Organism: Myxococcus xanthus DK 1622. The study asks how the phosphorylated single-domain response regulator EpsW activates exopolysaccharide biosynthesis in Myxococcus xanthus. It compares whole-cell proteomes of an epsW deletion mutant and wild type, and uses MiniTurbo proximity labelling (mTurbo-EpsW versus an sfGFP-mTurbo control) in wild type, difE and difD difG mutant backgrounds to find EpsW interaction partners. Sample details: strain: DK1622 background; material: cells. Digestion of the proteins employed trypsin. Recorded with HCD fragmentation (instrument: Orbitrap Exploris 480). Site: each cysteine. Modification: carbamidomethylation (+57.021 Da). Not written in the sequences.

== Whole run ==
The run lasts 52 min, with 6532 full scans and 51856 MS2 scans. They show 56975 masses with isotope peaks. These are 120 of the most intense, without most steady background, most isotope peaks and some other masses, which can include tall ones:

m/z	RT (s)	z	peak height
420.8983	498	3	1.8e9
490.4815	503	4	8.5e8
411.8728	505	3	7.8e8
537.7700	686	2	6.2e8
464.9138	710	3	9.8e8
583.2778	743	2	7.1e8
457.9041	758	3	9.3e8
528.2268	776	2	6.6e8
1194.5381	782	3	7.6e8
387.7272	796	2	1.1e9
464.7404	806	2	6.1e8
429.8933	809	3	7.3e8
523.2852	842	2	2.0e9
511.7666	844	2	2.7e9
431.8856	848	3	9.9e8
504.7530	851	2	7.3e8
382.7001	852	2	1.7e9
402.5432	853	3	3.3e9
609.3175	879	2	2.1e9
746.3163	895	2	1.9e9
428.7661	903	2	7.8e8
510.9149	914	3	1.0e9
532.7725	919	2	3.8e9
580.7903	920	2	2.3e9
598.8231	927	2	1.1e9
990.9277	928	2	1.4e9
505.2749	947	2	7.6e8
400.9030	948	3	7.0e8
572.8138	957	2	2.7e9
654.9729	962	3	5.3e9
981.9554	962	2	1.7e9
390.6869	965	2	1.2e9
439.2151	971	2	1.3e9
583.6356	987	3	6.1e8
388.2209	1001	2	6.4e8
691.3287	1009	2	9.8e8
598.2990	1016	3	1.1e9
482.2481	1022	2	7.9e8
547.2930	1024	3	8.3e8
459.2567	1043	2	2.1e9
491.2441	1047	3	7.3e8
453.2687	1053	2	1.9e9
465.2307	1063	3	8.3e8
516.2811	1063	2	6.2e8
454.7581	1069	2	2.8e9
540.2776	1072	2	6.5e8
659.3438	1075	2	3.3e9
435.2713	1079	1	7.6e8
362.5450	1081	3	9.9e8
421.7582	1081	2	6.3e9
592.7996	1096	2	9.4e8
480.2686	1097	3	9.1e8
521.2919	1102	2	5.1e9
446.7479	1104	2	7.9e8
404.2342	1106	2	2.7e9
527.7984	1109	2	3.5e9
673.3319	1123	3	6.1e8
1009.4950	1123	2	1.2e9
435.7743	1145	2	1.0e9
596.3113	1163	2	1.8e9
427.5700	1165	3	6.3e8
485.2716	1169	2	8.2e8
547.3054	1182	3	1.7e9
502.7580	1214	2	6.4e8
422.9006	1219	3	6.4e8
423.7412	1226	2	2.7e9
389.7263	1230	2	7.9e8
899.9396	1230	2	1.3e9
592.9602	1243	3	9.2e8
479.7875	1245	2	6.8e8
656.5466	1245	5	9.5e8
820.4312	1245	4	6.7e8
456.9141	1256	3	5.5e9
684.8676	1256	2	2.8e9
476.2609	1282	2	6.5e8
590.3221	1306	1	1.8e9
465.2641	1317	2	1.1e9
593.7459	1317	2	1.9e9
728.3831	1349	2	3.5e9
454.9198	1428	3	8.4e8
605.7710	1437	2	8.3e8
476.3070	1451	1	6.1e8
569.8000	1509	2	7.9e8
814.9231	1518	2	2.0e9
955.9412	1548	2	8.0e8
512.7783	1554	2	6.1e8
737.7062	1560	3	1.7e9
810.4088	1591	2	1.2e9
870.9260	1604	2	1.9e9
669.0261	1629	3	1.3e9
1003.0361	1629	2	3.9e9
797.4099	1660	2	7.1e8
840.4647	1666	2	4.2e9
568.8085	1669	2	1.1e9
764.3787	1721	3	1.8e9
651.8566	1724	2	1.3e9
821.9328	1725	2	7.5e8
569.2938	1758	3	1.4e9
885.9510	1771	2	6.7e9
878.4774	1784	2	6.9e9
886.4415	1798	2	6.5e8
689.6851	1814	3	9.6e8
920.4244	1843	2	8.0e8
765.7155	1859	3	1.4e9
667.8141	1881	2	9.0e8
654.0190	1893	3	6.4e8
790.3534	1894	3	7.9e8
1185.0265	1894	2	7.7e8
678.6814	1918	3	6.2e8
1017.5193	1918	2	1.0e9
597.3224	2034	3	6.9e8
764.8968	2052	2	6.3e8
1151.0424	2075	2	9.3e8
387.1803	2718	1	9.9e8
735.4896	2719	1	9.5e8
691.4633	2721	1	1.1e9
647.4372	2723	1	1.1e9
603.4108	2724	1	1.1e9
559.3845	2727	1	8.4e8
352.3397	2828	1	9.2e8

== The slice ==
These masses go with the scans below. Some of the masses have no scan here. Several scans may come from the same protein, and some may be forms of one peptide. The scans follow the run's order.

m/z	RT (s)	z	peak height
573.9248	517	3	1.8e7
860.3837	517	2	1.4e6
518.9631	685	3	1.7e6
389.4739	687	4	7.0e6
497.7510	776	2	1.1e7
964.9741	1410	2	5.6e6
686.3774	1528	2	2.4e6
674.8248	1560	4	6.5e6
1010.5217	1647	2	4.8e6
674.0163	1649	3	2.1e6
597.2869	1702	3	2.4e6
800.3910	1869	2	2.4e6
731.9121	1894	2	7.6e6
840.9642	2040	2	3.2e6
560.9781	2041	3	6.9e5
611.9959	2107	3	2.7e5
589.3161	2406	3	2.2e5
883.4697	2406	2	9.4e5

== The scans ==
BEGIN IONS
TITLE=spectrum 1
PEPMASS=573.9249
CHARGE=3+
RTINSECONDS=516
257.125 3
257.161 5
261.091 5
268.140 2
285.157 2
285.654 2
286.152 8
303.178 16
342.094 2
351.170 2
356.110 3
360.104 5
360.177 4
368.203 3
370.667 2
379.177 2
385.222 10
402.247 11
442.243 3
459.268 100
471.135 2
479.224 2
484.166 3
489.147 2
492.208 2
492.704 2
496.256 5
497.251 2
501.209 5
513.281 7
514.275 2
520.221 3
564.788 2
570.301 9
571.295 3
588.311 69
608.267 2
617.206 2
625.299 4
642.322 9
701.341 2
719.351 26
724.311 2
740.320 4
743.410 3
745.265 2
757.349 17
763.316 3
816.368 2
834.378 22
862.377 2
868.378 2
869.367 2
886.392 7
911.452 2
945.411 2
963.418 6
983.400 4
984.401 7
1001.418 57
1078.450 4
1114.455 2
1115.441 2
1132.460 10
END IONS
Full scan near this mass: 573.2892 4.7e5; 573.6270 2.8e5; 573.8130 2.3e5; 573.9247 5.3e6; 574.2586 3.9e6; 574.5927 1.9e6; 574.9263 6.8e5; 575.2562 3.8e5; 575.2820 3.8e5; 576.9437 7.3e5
Matches: {"KQQQEDEDMEGVQR": 0.99}
Matched peaks:
m/z 257.13: internal QQ
m/z 257.16: b2
m/z 261.09: internal ME
m/z 285.16: internal GVQ
m/z 285.65: y5-H2O 2+
m/z 286.15: y2-NH3
m/z 303.18: y2
m/z 342.09: internal DED-H2O
m/z 360.10: internal DED
m/z 360.18: y6 2+
m/z 370.67: b6-NH3 2+
m/z 379.18: b6 2+
m/z 385.22: b3
m/z 402.25: y3
m/z 442.24: y4-NH3
m/z 459.27: y4
m/z 489.15: internal EDED
m/z 492.21: b8-H2O 2+
m/z 492.70: b8-NH3 2+
m/z 496.26: b4-NH3
m/z 501.21: b8 2+
m/z 513.28: b4
m/z 570.30: y5-H2O
m/z 588.31: y5
m/z 625.30: b5-NH3
m/z 642.32: b5
m/z 701.34: y6-H2O
m/z 719.35: y6
m/z 740.32: b6-NH3
m/z 757.35: b6
m/z 816.37: y7-H2O
m/z 834.38: y7
m/z 868.38: b7-H2O
m/z 869.37: b7-NH3
m/z 886.39: b7
m/z 945.41: y8-H2O
m/z 963.42: y8
m/z 983.40: b8-H2O
m/z 984.40: b8-NH3
m/z 1001.42: b8
m/z 1078.45: y9
m/z 1114.46: b9-H2O
m/z 1115.44: b9-NH3
m/z 1132.46: b9

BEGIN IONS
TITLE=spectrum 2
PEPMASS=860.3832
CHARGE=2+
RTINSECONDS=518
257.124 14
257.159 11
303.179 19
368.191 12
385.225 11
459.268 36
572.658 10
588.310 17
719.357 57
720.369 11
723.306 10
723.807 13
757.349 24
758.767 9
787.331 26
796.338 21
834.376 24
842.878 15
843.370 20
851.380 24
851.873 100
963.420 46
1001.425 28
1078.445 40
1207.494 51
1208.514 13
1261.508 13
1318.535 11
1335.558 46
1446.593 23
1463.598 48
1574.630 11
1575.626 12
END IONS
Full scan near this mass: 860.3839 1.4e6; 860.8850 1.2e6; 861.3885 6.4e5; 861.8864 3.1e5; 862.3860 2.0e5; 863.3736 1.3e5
Same neutral mass as scan 1, at another charge and at about the same time. Recurring here: that scan's b8, y2, y4, y5, y6, y7, y8 and y9.
Matches: {"KQQQEDEDMEGVQR": 0.99}
Matched peaks:
m/z 257.12: internal QQ
m/z 257.16: b2
m/z 303.18: y2
m/z 368.19: b3-NH3
m/z 385.23: b3
m/z 459.27: y4
m/z 588.31: y5
m/z 719.36: y6
m/z 723.31: y12-H2O 2+
m/z 723.81: y12-NH3 2+
m/z 757.35: b6
m/z 787.33: y13-H2O 2+
m/z 796.34: y13 2+
m/z 834.38: y7
m/z 851.38: prec-H2O 2+
m/z 851.87: prec-NH3 2+
m/z 963.42: y8
m/z 1001.43: b8
m/z 1078.45: y9
m/z 1207.49: y10
m/z 1261.51: b10
m/z 1318.54: b11
m/z 1335.56: y11
m/z 1446.59: y12-NH3
m/z 1463.60: y12
m/z 1574.63: y13-NH3
m/z 1575.63: y13-NH3 13C

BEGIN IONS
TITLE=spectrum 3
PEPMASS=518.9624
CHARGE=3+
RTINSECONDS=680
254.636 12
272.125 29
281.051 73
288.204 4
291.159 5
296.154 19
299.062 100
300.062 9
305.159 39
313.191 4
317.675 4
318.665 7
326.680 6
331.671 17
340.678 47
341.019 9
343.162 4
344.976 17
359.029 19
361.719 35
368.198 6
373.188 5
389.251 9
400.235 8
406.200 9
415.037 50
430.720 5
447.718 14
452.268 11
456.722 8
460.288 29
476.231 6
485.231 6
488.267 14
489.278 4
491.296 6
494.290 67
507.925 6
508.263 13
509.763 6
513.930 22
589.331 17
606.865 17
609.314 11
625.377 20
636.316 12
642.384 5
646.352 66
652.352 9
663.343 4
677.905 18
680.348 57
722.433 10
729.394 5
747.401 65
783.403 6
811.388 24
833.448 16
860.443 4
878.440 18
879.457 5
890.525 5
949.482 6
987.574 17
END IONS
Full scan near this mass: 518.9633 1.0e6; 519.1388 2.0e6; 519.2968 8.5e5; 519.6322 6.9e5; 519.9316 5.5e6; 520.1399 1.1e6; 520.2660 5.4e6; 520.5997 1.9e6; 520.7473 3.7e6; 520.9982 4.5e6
Matches: {"AEAAPKPPAPPKPQR": 0.99}
Matched peaks:
m/z 272.13: b3
m/z 313.19: y5 2+
m/z 343.16: b4
m/z 361.72: y6 2+
m/z 400.24: y3
m/z 452.27: y13 3+
m/z 491.30: internal PKPPA
m/z 494.29: y9 2+
m/z 606.87: y11 2+
m/z 625.38: y5
m/z 642.38: y12 2+
m/z 677.91: y13 2+
m/z 722.43: y6
m/z 833.45: b9
m/z 890.53: y8
m/z 987.57: y9
Likely co-fragmented peptide: VRHDTAMTGEATLR/3 at m/z 519.93, with y2 288.20, y3 389.25, y4 460.29, b4 508.26, y5 589.33, b5 609.31, y6 646.35, b6 680.35, y7 747.40, b7 811.39, y8 878.44, y9 949.48

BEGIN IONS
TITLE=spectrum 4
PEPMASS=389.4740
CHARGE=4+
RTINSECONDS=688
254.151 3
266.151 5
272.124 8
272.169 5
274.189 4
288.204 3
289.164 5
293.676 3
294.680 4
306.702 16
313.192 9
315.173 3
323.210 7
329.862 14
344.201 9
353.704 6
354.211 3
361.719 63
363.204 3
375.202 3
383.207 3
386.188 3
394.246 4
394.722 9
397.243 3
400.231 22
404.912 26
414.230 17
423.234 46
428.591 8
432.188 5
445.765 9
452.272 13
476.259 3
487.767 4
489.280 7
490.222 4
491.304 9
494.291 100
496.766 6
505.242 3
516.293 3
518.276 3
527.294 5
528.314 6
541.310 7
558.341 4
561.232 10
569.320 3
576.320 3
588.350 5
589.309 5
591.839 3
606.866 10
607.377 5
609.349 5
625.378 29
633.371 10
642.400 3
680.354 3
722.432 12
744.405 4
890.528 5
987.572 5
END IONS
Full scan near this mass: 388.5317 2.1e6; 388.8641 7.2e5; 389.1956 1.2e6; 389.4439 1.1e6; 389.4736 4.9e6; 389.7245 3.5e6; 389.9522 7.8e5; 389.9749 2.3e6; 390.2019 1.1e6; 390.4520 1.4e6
The same neutral mass as scan 3, at another charge and at about the same time. Recurring here: that scan's y5 2+, y6, y6 2+, y8, y9, y9 2+, y11 2+ and y13 3+.
Matches: {"AEAAPKPPAPPKPQR": 0.99}
Matched peaks:
m/z 266.15: internal PPA
m/z 272.12: b3
m/z 313.19: y5 2+
m/z 323.21: internal PKP
m/z 329.86: y9 3+
m/z 361.72: y6 2+
m/z 363.20: internal PPAP
m/z 383.21: y3-NH3
m/z 394.25: internal APKP
m/z 400.23: y3
m/z 404.91: y11 3+
m/z 428.59: y12 3+
m/z 445.77: y8 2+
m/z 452.27: y13 3+
m/z 494.29: y9 2+
m/z 558.34: y10 2+
m/z 569.32: b12-H2O 2+
m/z 588.35: internal PKPPAP
m/z 606.87: y11 2+
m/z 625.38: y5
m/z 722.43: y6
m/z 744.41: b8-H2O
m/z 890.53: y8
m/z 987.57: y9

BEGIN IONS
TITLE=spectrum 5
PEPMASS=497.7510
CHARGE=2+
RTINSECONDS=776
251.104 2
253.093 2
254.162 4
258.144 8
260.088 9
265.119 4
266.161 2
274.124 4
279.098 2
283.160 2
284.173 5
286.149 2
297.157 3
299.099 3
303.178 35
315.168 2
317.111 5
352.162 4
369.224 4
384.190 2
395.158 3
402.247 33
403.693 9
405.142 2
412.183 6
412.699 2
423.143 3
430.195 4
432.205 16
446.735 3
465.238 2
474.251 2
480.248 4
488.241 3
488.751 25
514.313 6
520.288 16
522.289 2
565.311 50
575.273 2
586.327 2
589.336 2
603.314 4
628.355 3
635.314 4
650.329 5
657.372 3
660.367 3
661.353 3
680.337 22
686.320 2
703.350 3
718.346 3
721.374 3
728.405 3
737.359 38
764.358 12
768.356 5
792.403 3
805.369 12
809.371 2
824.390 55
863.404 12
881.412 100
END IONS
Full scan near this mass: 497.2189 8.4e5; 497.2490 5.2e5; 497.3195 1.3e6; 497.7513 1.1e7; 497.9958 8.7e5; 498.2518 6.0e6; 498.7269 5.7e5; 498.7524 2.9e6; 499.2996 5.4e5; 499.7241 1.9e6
Matches: {"LGSGDYVAGR": 0.99}
Matched peaks:
m/z 251.10: internal DY-CO
m/z 258.14: b3
m/z 260.09: internal SGD
m/z 279.10: internal DY
m/z 283.16: y5 2+
m/z 286.15: y3-NH3
m/z 297.16: b4-H2O
m/z 303.18: y3
m/z 315.17: b4
m/z 317.11: internal GSGD
m/z 402.25: y4
m/z 403.69: y8-H2O 2+
m/z 412.18: b5-H2O
m/z 412.70: y8 2+
m/z 430.20: b5
m/z 432.21: y9-H2O 2+
m/z 488.75: prec-H2O 2+
m/z 565.31: y5
m/z 680.34: y6
m/z 737.36: y7
m/z 824.39: y8
m/z 863.40: y9-H2O
m/z 881.41: y9

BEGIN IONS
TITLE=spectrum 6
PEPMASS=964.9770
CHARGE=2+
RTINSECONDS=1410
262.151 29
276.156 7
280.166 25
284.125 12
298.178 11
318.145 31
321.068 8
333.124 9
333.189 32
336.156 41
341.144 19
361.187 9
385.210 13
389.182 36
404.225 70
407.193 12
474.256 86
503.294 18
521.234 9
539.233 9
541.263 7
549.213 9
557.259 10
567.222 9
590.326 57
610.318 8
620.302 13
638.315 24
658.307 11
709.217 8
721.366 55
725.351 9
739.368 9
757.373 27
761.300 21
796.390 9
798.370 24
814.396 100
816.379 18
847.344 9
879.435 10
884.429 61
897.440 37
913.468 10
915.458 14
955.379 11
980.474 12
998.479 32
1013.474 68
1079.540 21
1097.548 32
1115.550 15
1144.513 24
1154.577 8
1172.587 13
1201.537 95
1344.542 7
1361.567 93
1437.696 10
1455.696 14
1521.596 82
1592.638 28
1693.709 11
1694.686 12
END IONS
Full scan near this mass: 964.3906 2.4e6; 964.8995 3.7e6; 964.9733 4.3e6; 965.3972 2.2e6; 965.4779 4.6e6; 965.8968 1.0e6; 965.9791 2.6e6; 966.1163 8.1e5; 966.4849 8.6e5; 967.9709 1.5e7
Matches: {"AAVEGETGTVTVGPGEPTVSA": 0.90}
Matched peaks:
m/z 276.16: y3
m/z 280.17: internal PTV-H2O
m/z 284.13: internal PGE
m/z 298.18: internal PTV
m/z 341.14: internal GPGE
m/z 385.21: internal PTVS
m/z 474.26: y5
m/z 557.26: b6
m/z 658.31: b7
m/z 739.37: y8-H2O
m/z 757.37: y8
m/z 796.39: y9-H2O
m/z 798.37: b9-H2O
m/z 814.40: y9
m/z 816.38: b9
m/z 897.44: b10-H2O
m/z 913.47: y10
m/z 915.46: b10
m/z 998.48: b11-H2O
m/z 1097.55: b12-H2O
m/z 1115.55: b12
m/z 1154.58: b13-H2O
m/z 1172.59: b13
m/z 1437.70: b16-H2O
m/z 1455.70: b16

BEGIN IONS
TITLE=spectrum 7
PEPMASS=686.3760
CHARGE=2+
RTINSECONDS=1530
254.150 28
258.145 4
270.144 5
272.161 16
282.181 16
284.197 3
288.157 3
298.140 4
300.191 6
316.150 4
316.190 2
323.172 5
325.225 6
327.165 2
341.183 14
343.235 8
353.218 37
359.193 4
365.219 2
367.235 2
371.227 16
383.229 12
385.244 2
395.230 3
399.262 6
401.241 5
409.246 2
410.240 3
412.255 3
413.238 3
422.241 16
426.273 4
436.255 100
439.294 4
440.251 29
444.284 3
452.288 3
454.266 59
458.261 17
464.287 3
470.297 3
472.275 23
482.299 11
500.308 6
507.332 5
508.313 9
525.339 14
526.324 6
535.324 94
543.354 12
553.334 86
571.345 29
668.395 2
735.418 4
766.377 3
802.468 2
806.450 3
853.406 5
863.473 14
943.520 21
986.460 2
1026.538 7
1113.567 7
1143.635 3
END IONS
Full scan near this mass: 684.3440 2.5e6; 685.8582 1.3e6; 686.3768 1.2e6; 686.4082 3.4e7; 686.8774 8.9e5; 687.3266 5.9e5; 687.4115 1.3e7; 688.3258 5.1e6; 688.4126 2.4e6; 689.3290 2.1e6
Matches: {"VESLPSIETQLR": 0.90}
Matched peaks:
m/z 288.16: a3
m/z 298.14: b3-H2O
m/z 316.15: b3
m/z 943.52: y8
m/z 1143.64: y10

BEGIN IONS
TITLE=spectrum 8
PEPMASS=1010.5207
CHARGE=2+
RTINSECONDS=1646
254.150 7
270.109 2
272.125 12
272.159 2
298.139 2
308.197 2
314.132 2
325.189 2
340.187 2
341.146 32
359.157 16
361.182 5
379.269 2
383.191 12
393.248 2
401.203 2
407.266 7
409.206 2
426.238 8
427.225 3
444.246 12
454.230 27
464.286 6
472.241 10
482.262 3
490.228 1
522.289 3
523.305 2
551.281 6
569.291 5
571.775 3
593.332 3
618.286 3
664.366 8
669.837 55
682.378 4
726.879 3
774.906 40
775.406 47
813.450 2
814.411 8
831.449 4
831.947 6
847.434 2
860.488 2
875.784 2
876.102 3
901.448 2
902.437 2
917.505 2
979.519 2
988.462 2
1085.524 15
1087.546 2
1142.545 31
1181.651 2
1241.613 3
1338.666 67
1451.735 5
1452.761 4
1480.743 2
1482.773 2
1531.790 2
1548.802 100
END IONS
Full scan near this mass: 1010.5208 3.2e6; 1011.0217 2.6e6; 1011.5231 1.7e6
Matches: {"AEASIPLPVGPSSPVQEGER": 0.99}
Matched peaks:
m/z 254.15: internal PVG
m/z 272.13: b3
m/z 272.16: internal ASI
m/z 308.20: internal PLP
m/z 325.19: internal PVQ
m/z 341.15: b4-H2O
m/z 359.16: b4
m/z 361.18: y3
m/z 401.20: internal EASI
m/z 407.27: internal PLPV
m/z 444.25: a5
m/z 454.23: b5-H2O
m/z 464.29: internal PLPVG
m/z 472.24: b5
m/z 490.23: y4
m/z 551.28: b6-H2O
m/z 569.29: b6
m/z 571.78: y11 2+
m/z 618.29: y5
m/z 664.37: b7-H2O
m/z 669.84: y13 2+
m/z 682.38: b7
m/z 774.91: y15 2+
m/z 775.41: y15 2+ 13C
m/z 814.41: y7
m/z 831.45: y16 2+
m/z 831.95: y16 2+ 13C
m/z 860.49: b9-H2O
m/z 917.51: b10-H2O
m/z 988.46: y9
m/z 1085.52: y10
m/z 1142.55: y11
m/z 1241.61: y12
m/z 1338.67: y13
m/z 1531.79: y15-NH3
m/z 1548.80: y15

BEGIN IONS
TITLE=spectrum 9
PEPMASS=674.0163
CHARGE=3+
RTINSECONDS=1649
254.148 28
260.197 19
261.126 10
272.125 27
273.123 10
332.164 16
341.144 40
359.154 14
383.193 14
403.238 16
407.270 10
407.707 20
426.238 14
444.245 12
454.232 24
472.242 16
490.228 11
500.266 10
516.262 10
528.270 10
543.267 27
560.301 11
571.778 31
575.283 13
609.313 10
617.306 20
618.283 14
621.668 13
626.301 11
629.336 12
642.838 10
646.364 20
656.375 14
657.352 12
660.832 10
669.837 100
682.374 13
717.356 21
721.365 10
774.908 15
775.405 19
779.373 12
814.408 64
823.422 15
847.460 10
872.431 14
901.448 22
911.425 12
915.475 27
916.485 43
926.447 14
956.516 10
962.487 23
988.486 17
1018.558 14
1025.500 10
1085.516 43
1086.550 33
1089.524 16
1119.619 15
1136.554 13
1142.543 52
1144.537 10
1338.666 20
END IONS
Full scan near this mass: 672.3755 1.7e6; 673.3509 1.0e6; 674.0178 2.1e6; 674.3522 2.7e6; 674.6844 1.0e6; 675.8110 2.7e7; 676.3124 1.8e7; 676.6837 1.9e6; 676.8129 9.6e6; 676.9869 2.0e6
Same neutral mass as scan 8, at another charge and at about the same time. The peaks in common include that scan's y5, y7, y10, y11, y11 2+, y13, y13 2+ and y15 2+.
Matches: {"AEASIPLPVGPSSPVQEGER": 0.99}
Matched peaks:
m/z 254.15: internal PVG
m/z 272.13: b3
m/z 341.14: b4-H2O
m/z 359.15: b4
m/z 407.27: internal PLPV
m/z 407.71: y7 2+
m/z 444.25: a5
m/z 454.23: b5-H2O
m/z 472.24: b5
m/z 490.23: y4
m/z 543.27: y10 2+
m/z 571.78: y11 2+
m/z 618.28: y5
m/z 660.83: y13-H2O 2+
m/z 669.84: y13 2+
m/z 682.37: b7
m/z 717.36: y6
m/z 774.91: y15 2+
m/z 775.41: y15 2+ 13C
m/z 814.41: y7
m/z 901.45: y8
m/z 988.49: y9
m/z 1085.52: y10
m/z 1119.62: b12
m/z 1142.54: y11
m/z 1338.67: y13

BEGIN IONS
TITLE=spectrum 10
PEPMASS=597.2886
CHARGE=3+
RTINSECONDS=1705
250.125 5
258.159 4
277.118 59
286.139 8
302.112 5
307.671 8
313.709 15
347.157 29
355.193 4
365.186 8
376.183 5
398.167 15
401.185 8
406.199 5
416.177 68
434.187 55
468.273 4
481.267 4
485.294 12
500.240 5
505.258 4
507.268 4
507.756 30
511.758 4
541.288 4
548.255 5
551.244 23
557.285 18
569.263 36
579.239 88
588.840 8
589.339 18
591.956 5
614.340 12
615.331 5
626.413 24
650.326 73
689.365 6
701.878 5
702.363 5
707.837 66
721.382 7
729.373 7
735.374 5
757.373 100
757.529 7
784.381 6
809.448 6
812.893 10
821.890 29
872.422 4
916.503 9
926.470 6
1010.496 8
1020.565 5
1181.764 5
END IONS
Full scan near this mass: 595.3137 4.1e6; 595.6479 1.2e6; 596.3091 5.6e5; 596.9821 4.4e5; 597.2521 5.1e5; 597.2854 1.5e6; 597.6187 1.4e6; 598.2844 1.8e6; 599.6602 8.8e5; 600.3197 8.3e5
Matches: {"FEVDWVGLDDEPGRR": 0.99}
Matched peaks:
m/z 277.12: b2
m/z 286.14: internal GLD
m/z 302.11: internal DW
m/z 307.67: y5 2+
m/z 365.19: y6 2+
m/z 376.18: b3
m/z 401.19: internal VDW
m/z 468.27: y4-NH3
m/z 485.29: y4
m/z 507.76: y9 2+
m/z 557.29: y10 2+
m/z 614.34: y5
m/z 650.33: y11 2+
m/z 707.84: y12 2+
m/z 729.37: y6
m/z 757.37: y13 2+
m/z 812.89: y14-H2O 2+
m/z 821.89: y14 2+

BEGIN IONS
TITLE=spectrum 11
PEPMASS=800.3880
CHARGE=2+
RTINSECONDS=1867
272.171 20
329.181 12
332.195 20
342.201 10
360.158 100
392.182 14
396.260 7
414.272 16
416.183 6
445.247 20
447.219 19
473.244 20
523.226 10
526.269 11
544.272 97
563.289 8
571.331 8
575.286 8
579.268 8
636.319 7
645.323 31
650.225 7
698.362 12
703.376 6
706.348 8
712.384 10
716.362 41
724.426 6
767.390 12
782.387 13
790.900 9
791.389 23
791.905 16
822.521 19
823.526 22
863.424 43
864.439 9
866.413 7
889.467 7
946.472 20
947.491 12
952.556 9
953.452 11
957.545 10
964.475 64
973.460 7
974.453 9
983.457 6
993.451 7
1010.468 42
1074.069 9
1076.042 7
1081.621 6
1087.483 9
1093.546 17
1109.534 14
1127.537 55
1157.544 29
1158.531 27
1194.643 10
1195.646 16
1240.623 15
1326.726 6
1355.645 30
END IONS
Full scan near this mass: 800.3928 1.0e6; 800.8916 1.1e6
Matches: {"MIDLYTFATPN(deam)GQK": 0.98}
Matched peaks:
m/z 332.20: y3
m/z 342.20: internal IDL
m/z 360.16: b3
m/z 392.18: internal DLY
m/z 445.25: a4
m/z 447.22: y4
m/z 473.24: b4
m/z 544.27: y5
m/z 645.32: y6
m/z 716.36: y7
m/z 791.39: prec-H2O 2+
m/z 863.42: y8
m/z 866.41: b7-H2O
m/z 946.47: y9-H2O
m/z 964.48: y9
m/z 1109.53: y10-H2O
m/z 1127.54: y10
m/z 1240.62: y11
m/z 1355.65: y12

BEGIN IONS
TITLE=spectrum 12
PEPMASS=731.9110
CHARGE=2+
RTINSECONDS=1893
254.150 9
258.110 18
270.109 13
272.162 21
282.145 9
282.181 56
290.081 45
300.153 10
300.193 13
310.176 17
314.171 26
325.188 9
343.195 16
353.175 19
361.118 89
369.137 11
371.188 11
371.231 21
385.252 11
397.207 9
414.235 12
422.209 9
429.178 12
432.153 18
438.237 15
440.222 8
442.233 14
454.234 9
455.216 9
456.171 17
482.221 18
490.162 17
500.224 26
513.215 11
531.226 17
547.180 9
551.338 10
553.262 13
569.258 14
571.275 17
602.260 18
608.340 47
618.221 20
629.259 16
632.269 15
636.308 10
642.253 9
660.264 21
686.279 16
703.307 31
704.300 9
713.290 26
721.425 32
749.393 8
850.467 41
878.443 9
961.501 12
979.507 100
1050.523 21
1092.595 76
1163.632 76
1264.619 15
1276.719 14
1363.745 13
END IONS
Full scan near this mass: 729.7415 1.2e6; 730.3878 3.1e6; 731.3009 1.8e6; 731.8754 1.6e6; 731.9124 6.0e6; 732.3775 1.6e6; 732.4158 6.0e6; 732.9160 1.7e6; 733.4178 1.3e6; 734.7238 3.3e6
Matches: {"VSIALEELGLQYK": 0.99}
Matched peaks:
m/z 254.15: internal SIA-H2O
m/z 272.16: internal SIA
m/z 282.18: b3-H2O
m/z 300.19: b3
m/z 310.18: y2
m/z 371.23: b4
m/z 438.24: y3
m/z 608.34: y5
m/z 721.43: y6
m/z 850.47: y7
m/z 961.50: y8-H2O
m/z 979.51: y8
m/z 1092.60: y9
m/z 1163.63: y10
m/z 1276.72: y11
m/z 1363.75: y12
Likely co-fragmented peptide: VVDVATELADQFR/2 at m/z 731.88, with b3 314.17, y5 636.31, y6 749.39, y7 878.44, y9 1050.52, y11 1264.62

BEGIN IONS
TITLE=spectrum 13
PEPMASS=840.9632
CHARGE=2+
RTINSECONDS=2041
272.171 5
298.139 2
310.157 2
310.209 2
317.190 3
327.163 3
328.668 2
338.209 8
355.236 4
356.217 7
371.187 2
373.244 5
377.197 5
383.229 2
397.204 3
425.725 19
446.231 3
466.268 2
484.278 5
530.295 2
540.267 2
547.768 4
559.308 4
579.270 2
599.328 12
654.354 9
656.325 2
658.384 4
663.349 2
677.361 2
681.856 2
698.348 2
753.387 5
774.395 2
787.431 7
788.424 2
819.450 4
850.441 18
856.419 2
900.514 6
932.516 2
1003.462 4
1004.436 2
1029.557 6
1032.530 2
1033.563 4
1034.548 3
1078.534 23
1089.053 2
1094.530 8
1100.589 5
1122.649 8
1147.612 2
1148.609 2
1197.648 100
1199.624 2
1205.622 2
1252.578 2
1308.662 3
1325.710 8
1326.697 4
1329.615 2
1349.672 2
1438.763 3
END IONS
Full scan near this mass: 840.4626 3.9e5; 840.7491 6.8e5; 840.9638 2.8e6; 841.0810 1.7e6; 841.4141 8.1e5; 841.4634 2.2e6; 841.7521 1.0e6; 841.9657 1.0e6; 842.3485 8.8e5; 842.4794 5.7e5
Matches: {"ELLQPAELEVLEAAR": 0.99}
Matched peaks:
m/z 298.14: internal PAE
m/z 317.19: y3
m/z 338.21: b3-H2O
m/z 355.24: internal LLQ
m/z 356.22: b3
m/z 446.23: y4
m/z 466.27: b4-H2O
m/z 484.28: b4
m/z 540.27: internal PAELE
m/z 599.33: y11 2+
m/z 654.35: y12-H2O 2+
m/z 658.38: y6
m/z 663.35: y12 2+
m/z 787.43: y7
m/z 900.51: y8
m/z 1029.56: y9
m/z 1100.59: y10
m/z 1197.65: y11
m/z 1308.66: y12-NH3
m/z 1325.71: y12
m/z 1438.76: y13
Likely co-fragmented peptide: SAMPALDLGM(ox)PSAAIPMPPPSAEPR/3 at m/z 840.75, with y2 272.17, y7 753.39, y8 850.44, b9 856.42, b10 1003.46, y10 1078.53, b14 1329.62

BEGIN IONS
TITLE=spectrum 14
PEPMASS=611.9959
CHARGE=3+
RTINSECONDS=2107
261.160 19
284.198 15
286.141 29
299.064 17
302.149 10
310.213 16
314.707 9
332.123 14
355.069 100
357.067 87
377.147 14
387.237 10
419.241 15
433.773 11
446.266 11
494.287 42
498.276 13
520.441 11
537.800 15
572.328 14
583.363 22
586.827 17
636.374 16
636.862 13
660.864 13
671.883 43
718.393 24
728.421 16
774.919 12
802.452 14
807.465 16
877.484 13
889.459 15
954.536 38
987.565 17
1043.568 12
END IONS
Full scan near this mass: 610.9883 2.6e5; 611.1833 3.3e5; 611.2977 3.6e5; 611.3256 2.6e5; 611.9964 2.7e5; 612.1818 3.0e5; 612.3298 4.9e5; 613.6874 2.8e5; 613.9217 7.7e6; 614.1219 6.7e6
Matches: {"GDLLDVFSPLYDKPVR": 0.90}
Matched peaks:
m/z 286.14: b3
m/z 494.29: y8 2+
m/z 537.80: y9 2+
m/z 660.86: y11 2+
m/z 718.39: y12 2+
m/z 774.92: y13 2+
m/z 987.57: y8

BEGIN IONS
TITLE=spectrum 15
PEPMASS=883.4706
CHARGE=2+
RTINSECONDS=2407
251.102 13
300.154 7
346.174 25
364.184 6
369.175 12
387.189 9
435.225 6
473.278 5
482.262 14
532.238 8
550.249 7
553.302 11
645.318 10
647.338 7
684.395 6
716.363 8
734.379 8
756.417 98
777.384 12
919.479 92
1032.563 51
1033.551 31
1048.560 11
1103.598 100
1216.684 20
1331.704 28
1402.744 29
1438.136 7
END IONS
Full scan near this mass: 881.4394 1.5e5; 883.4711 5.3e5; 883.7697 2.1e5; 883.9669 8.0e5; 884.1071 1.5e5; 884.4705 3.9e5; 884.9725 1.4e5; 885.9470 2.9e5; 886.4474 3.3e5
Matches: {"YSIADIALYPWVAGAR": 0.99}
Matched peaks:
m/z 251.10: b2
m/z 300.15: internal IAD
m/z 346.17: b3-H2O
m/z 364.18: b3
m/z 387.19: internal SIAD
m/z 435.23: b4
m/z 473.28: y5
m/z 532.24: b5-H2O
m/z 550.25: b5
m/z 645.32: b6-H2O
m/z 716.36: b7-H2O
m/z 734.38: b7
m/z 756.42: y7
m/z 919.48: y8
m/z 1032.56: y9
m/z 1103.60: y10
m/z 1216.68: y11
m/z 1331.70: y12
m/z 1402.74: y13

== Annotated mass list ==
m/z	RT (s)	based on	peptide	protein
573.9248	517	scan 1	KQQQEDEDMEGVQR	Uncharacterized protein (Q1DDB4)
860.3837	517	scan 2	KQQQEDEDMEGVQR	Uncharacterized protein (Q1DDB4)
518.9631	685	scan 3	AEAAPKPPAPPKPQR	Uncharacterized protein (Q1DDB4)
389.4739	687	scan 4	AEAAPKPPAPPKPQR	Uncharacterized protein (Q1DDB4)
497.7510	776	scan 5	LGSGDYVAGR	Glutathione S-transferase domain protein (Q1DDZ8)
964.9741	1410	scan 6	AAVEGETGTVTVGPGEPTVSA	Uncharacterized protein (Q1DDB4)
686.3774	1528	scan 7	VESLPSIETQLR	mfd
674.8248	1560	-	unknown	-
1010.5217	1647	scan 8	AEASIPLPVGPSSPVQEGER	Tetratricopeptide repeat protein (Q1D578)
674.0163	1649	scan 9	AEASIPLPVGPSSPVQEGER	Tetratricopeptide repeat protein (Q1D578)
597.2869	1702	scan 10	FEVDWVGLDDEPGRR	Uncharacterized protein (Q1DDB4)
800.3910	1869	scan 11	MIDLYTFATPN(deam)GQK	Glutathione S-transferase domain protein (Q1DDZ8)
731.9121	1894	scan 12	VSIALEELGLQYK	Glutathione S-transferase domain protein (Q1DDZ8)
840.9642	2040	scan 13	ELLQPAELEVLEAAR	Tetratricopeptide repeat protein (Q1D578)
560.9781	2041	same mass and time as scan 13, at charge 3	ELLQPAELEVLEAAR	Tetratricopeptide repeat protein (Q1D578)
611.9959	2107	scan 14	GDLLDVFSPLYDKPVR	mfd
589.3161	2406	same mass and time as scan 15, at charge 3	YSIADIALYPWVAGAR	Glutathione S-transferase domain protein (Q1DDZ8)
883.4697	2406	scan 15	YSIADIALYPWVAGAR	Glutathione S-transferase domain protein (Q1DDZ8)

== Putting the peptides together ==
- Scans 1, 2, 3, 4, 6 and 10: 4 peptides of Uncharacterized protein (MXAN_1099, Q1DDB4). These scans cover residues 67-81, 87-100, 233-247 and 288-308 of its 318 residues.
- Scans 5, 11, 12 and 15: 4 peptides of Glutathione S-transferase domain protein (MXAN_0864, Q1DDZ8). These scans cover residues 1-27 and 147-172 of its 208 residues.
- Scans 7 and 14: 2 peptides of Transcription-repair-coupling factor (mfd, O52236). These scans cover residues 201-216 and 874-885 of its 1201 residues.
- Scans 8, 9 and 13: 2 peptides of Tetratricopeptide repeat protein (MXAN_4015, Q1D578). These scans cover residues 51-85 of its 160 residues.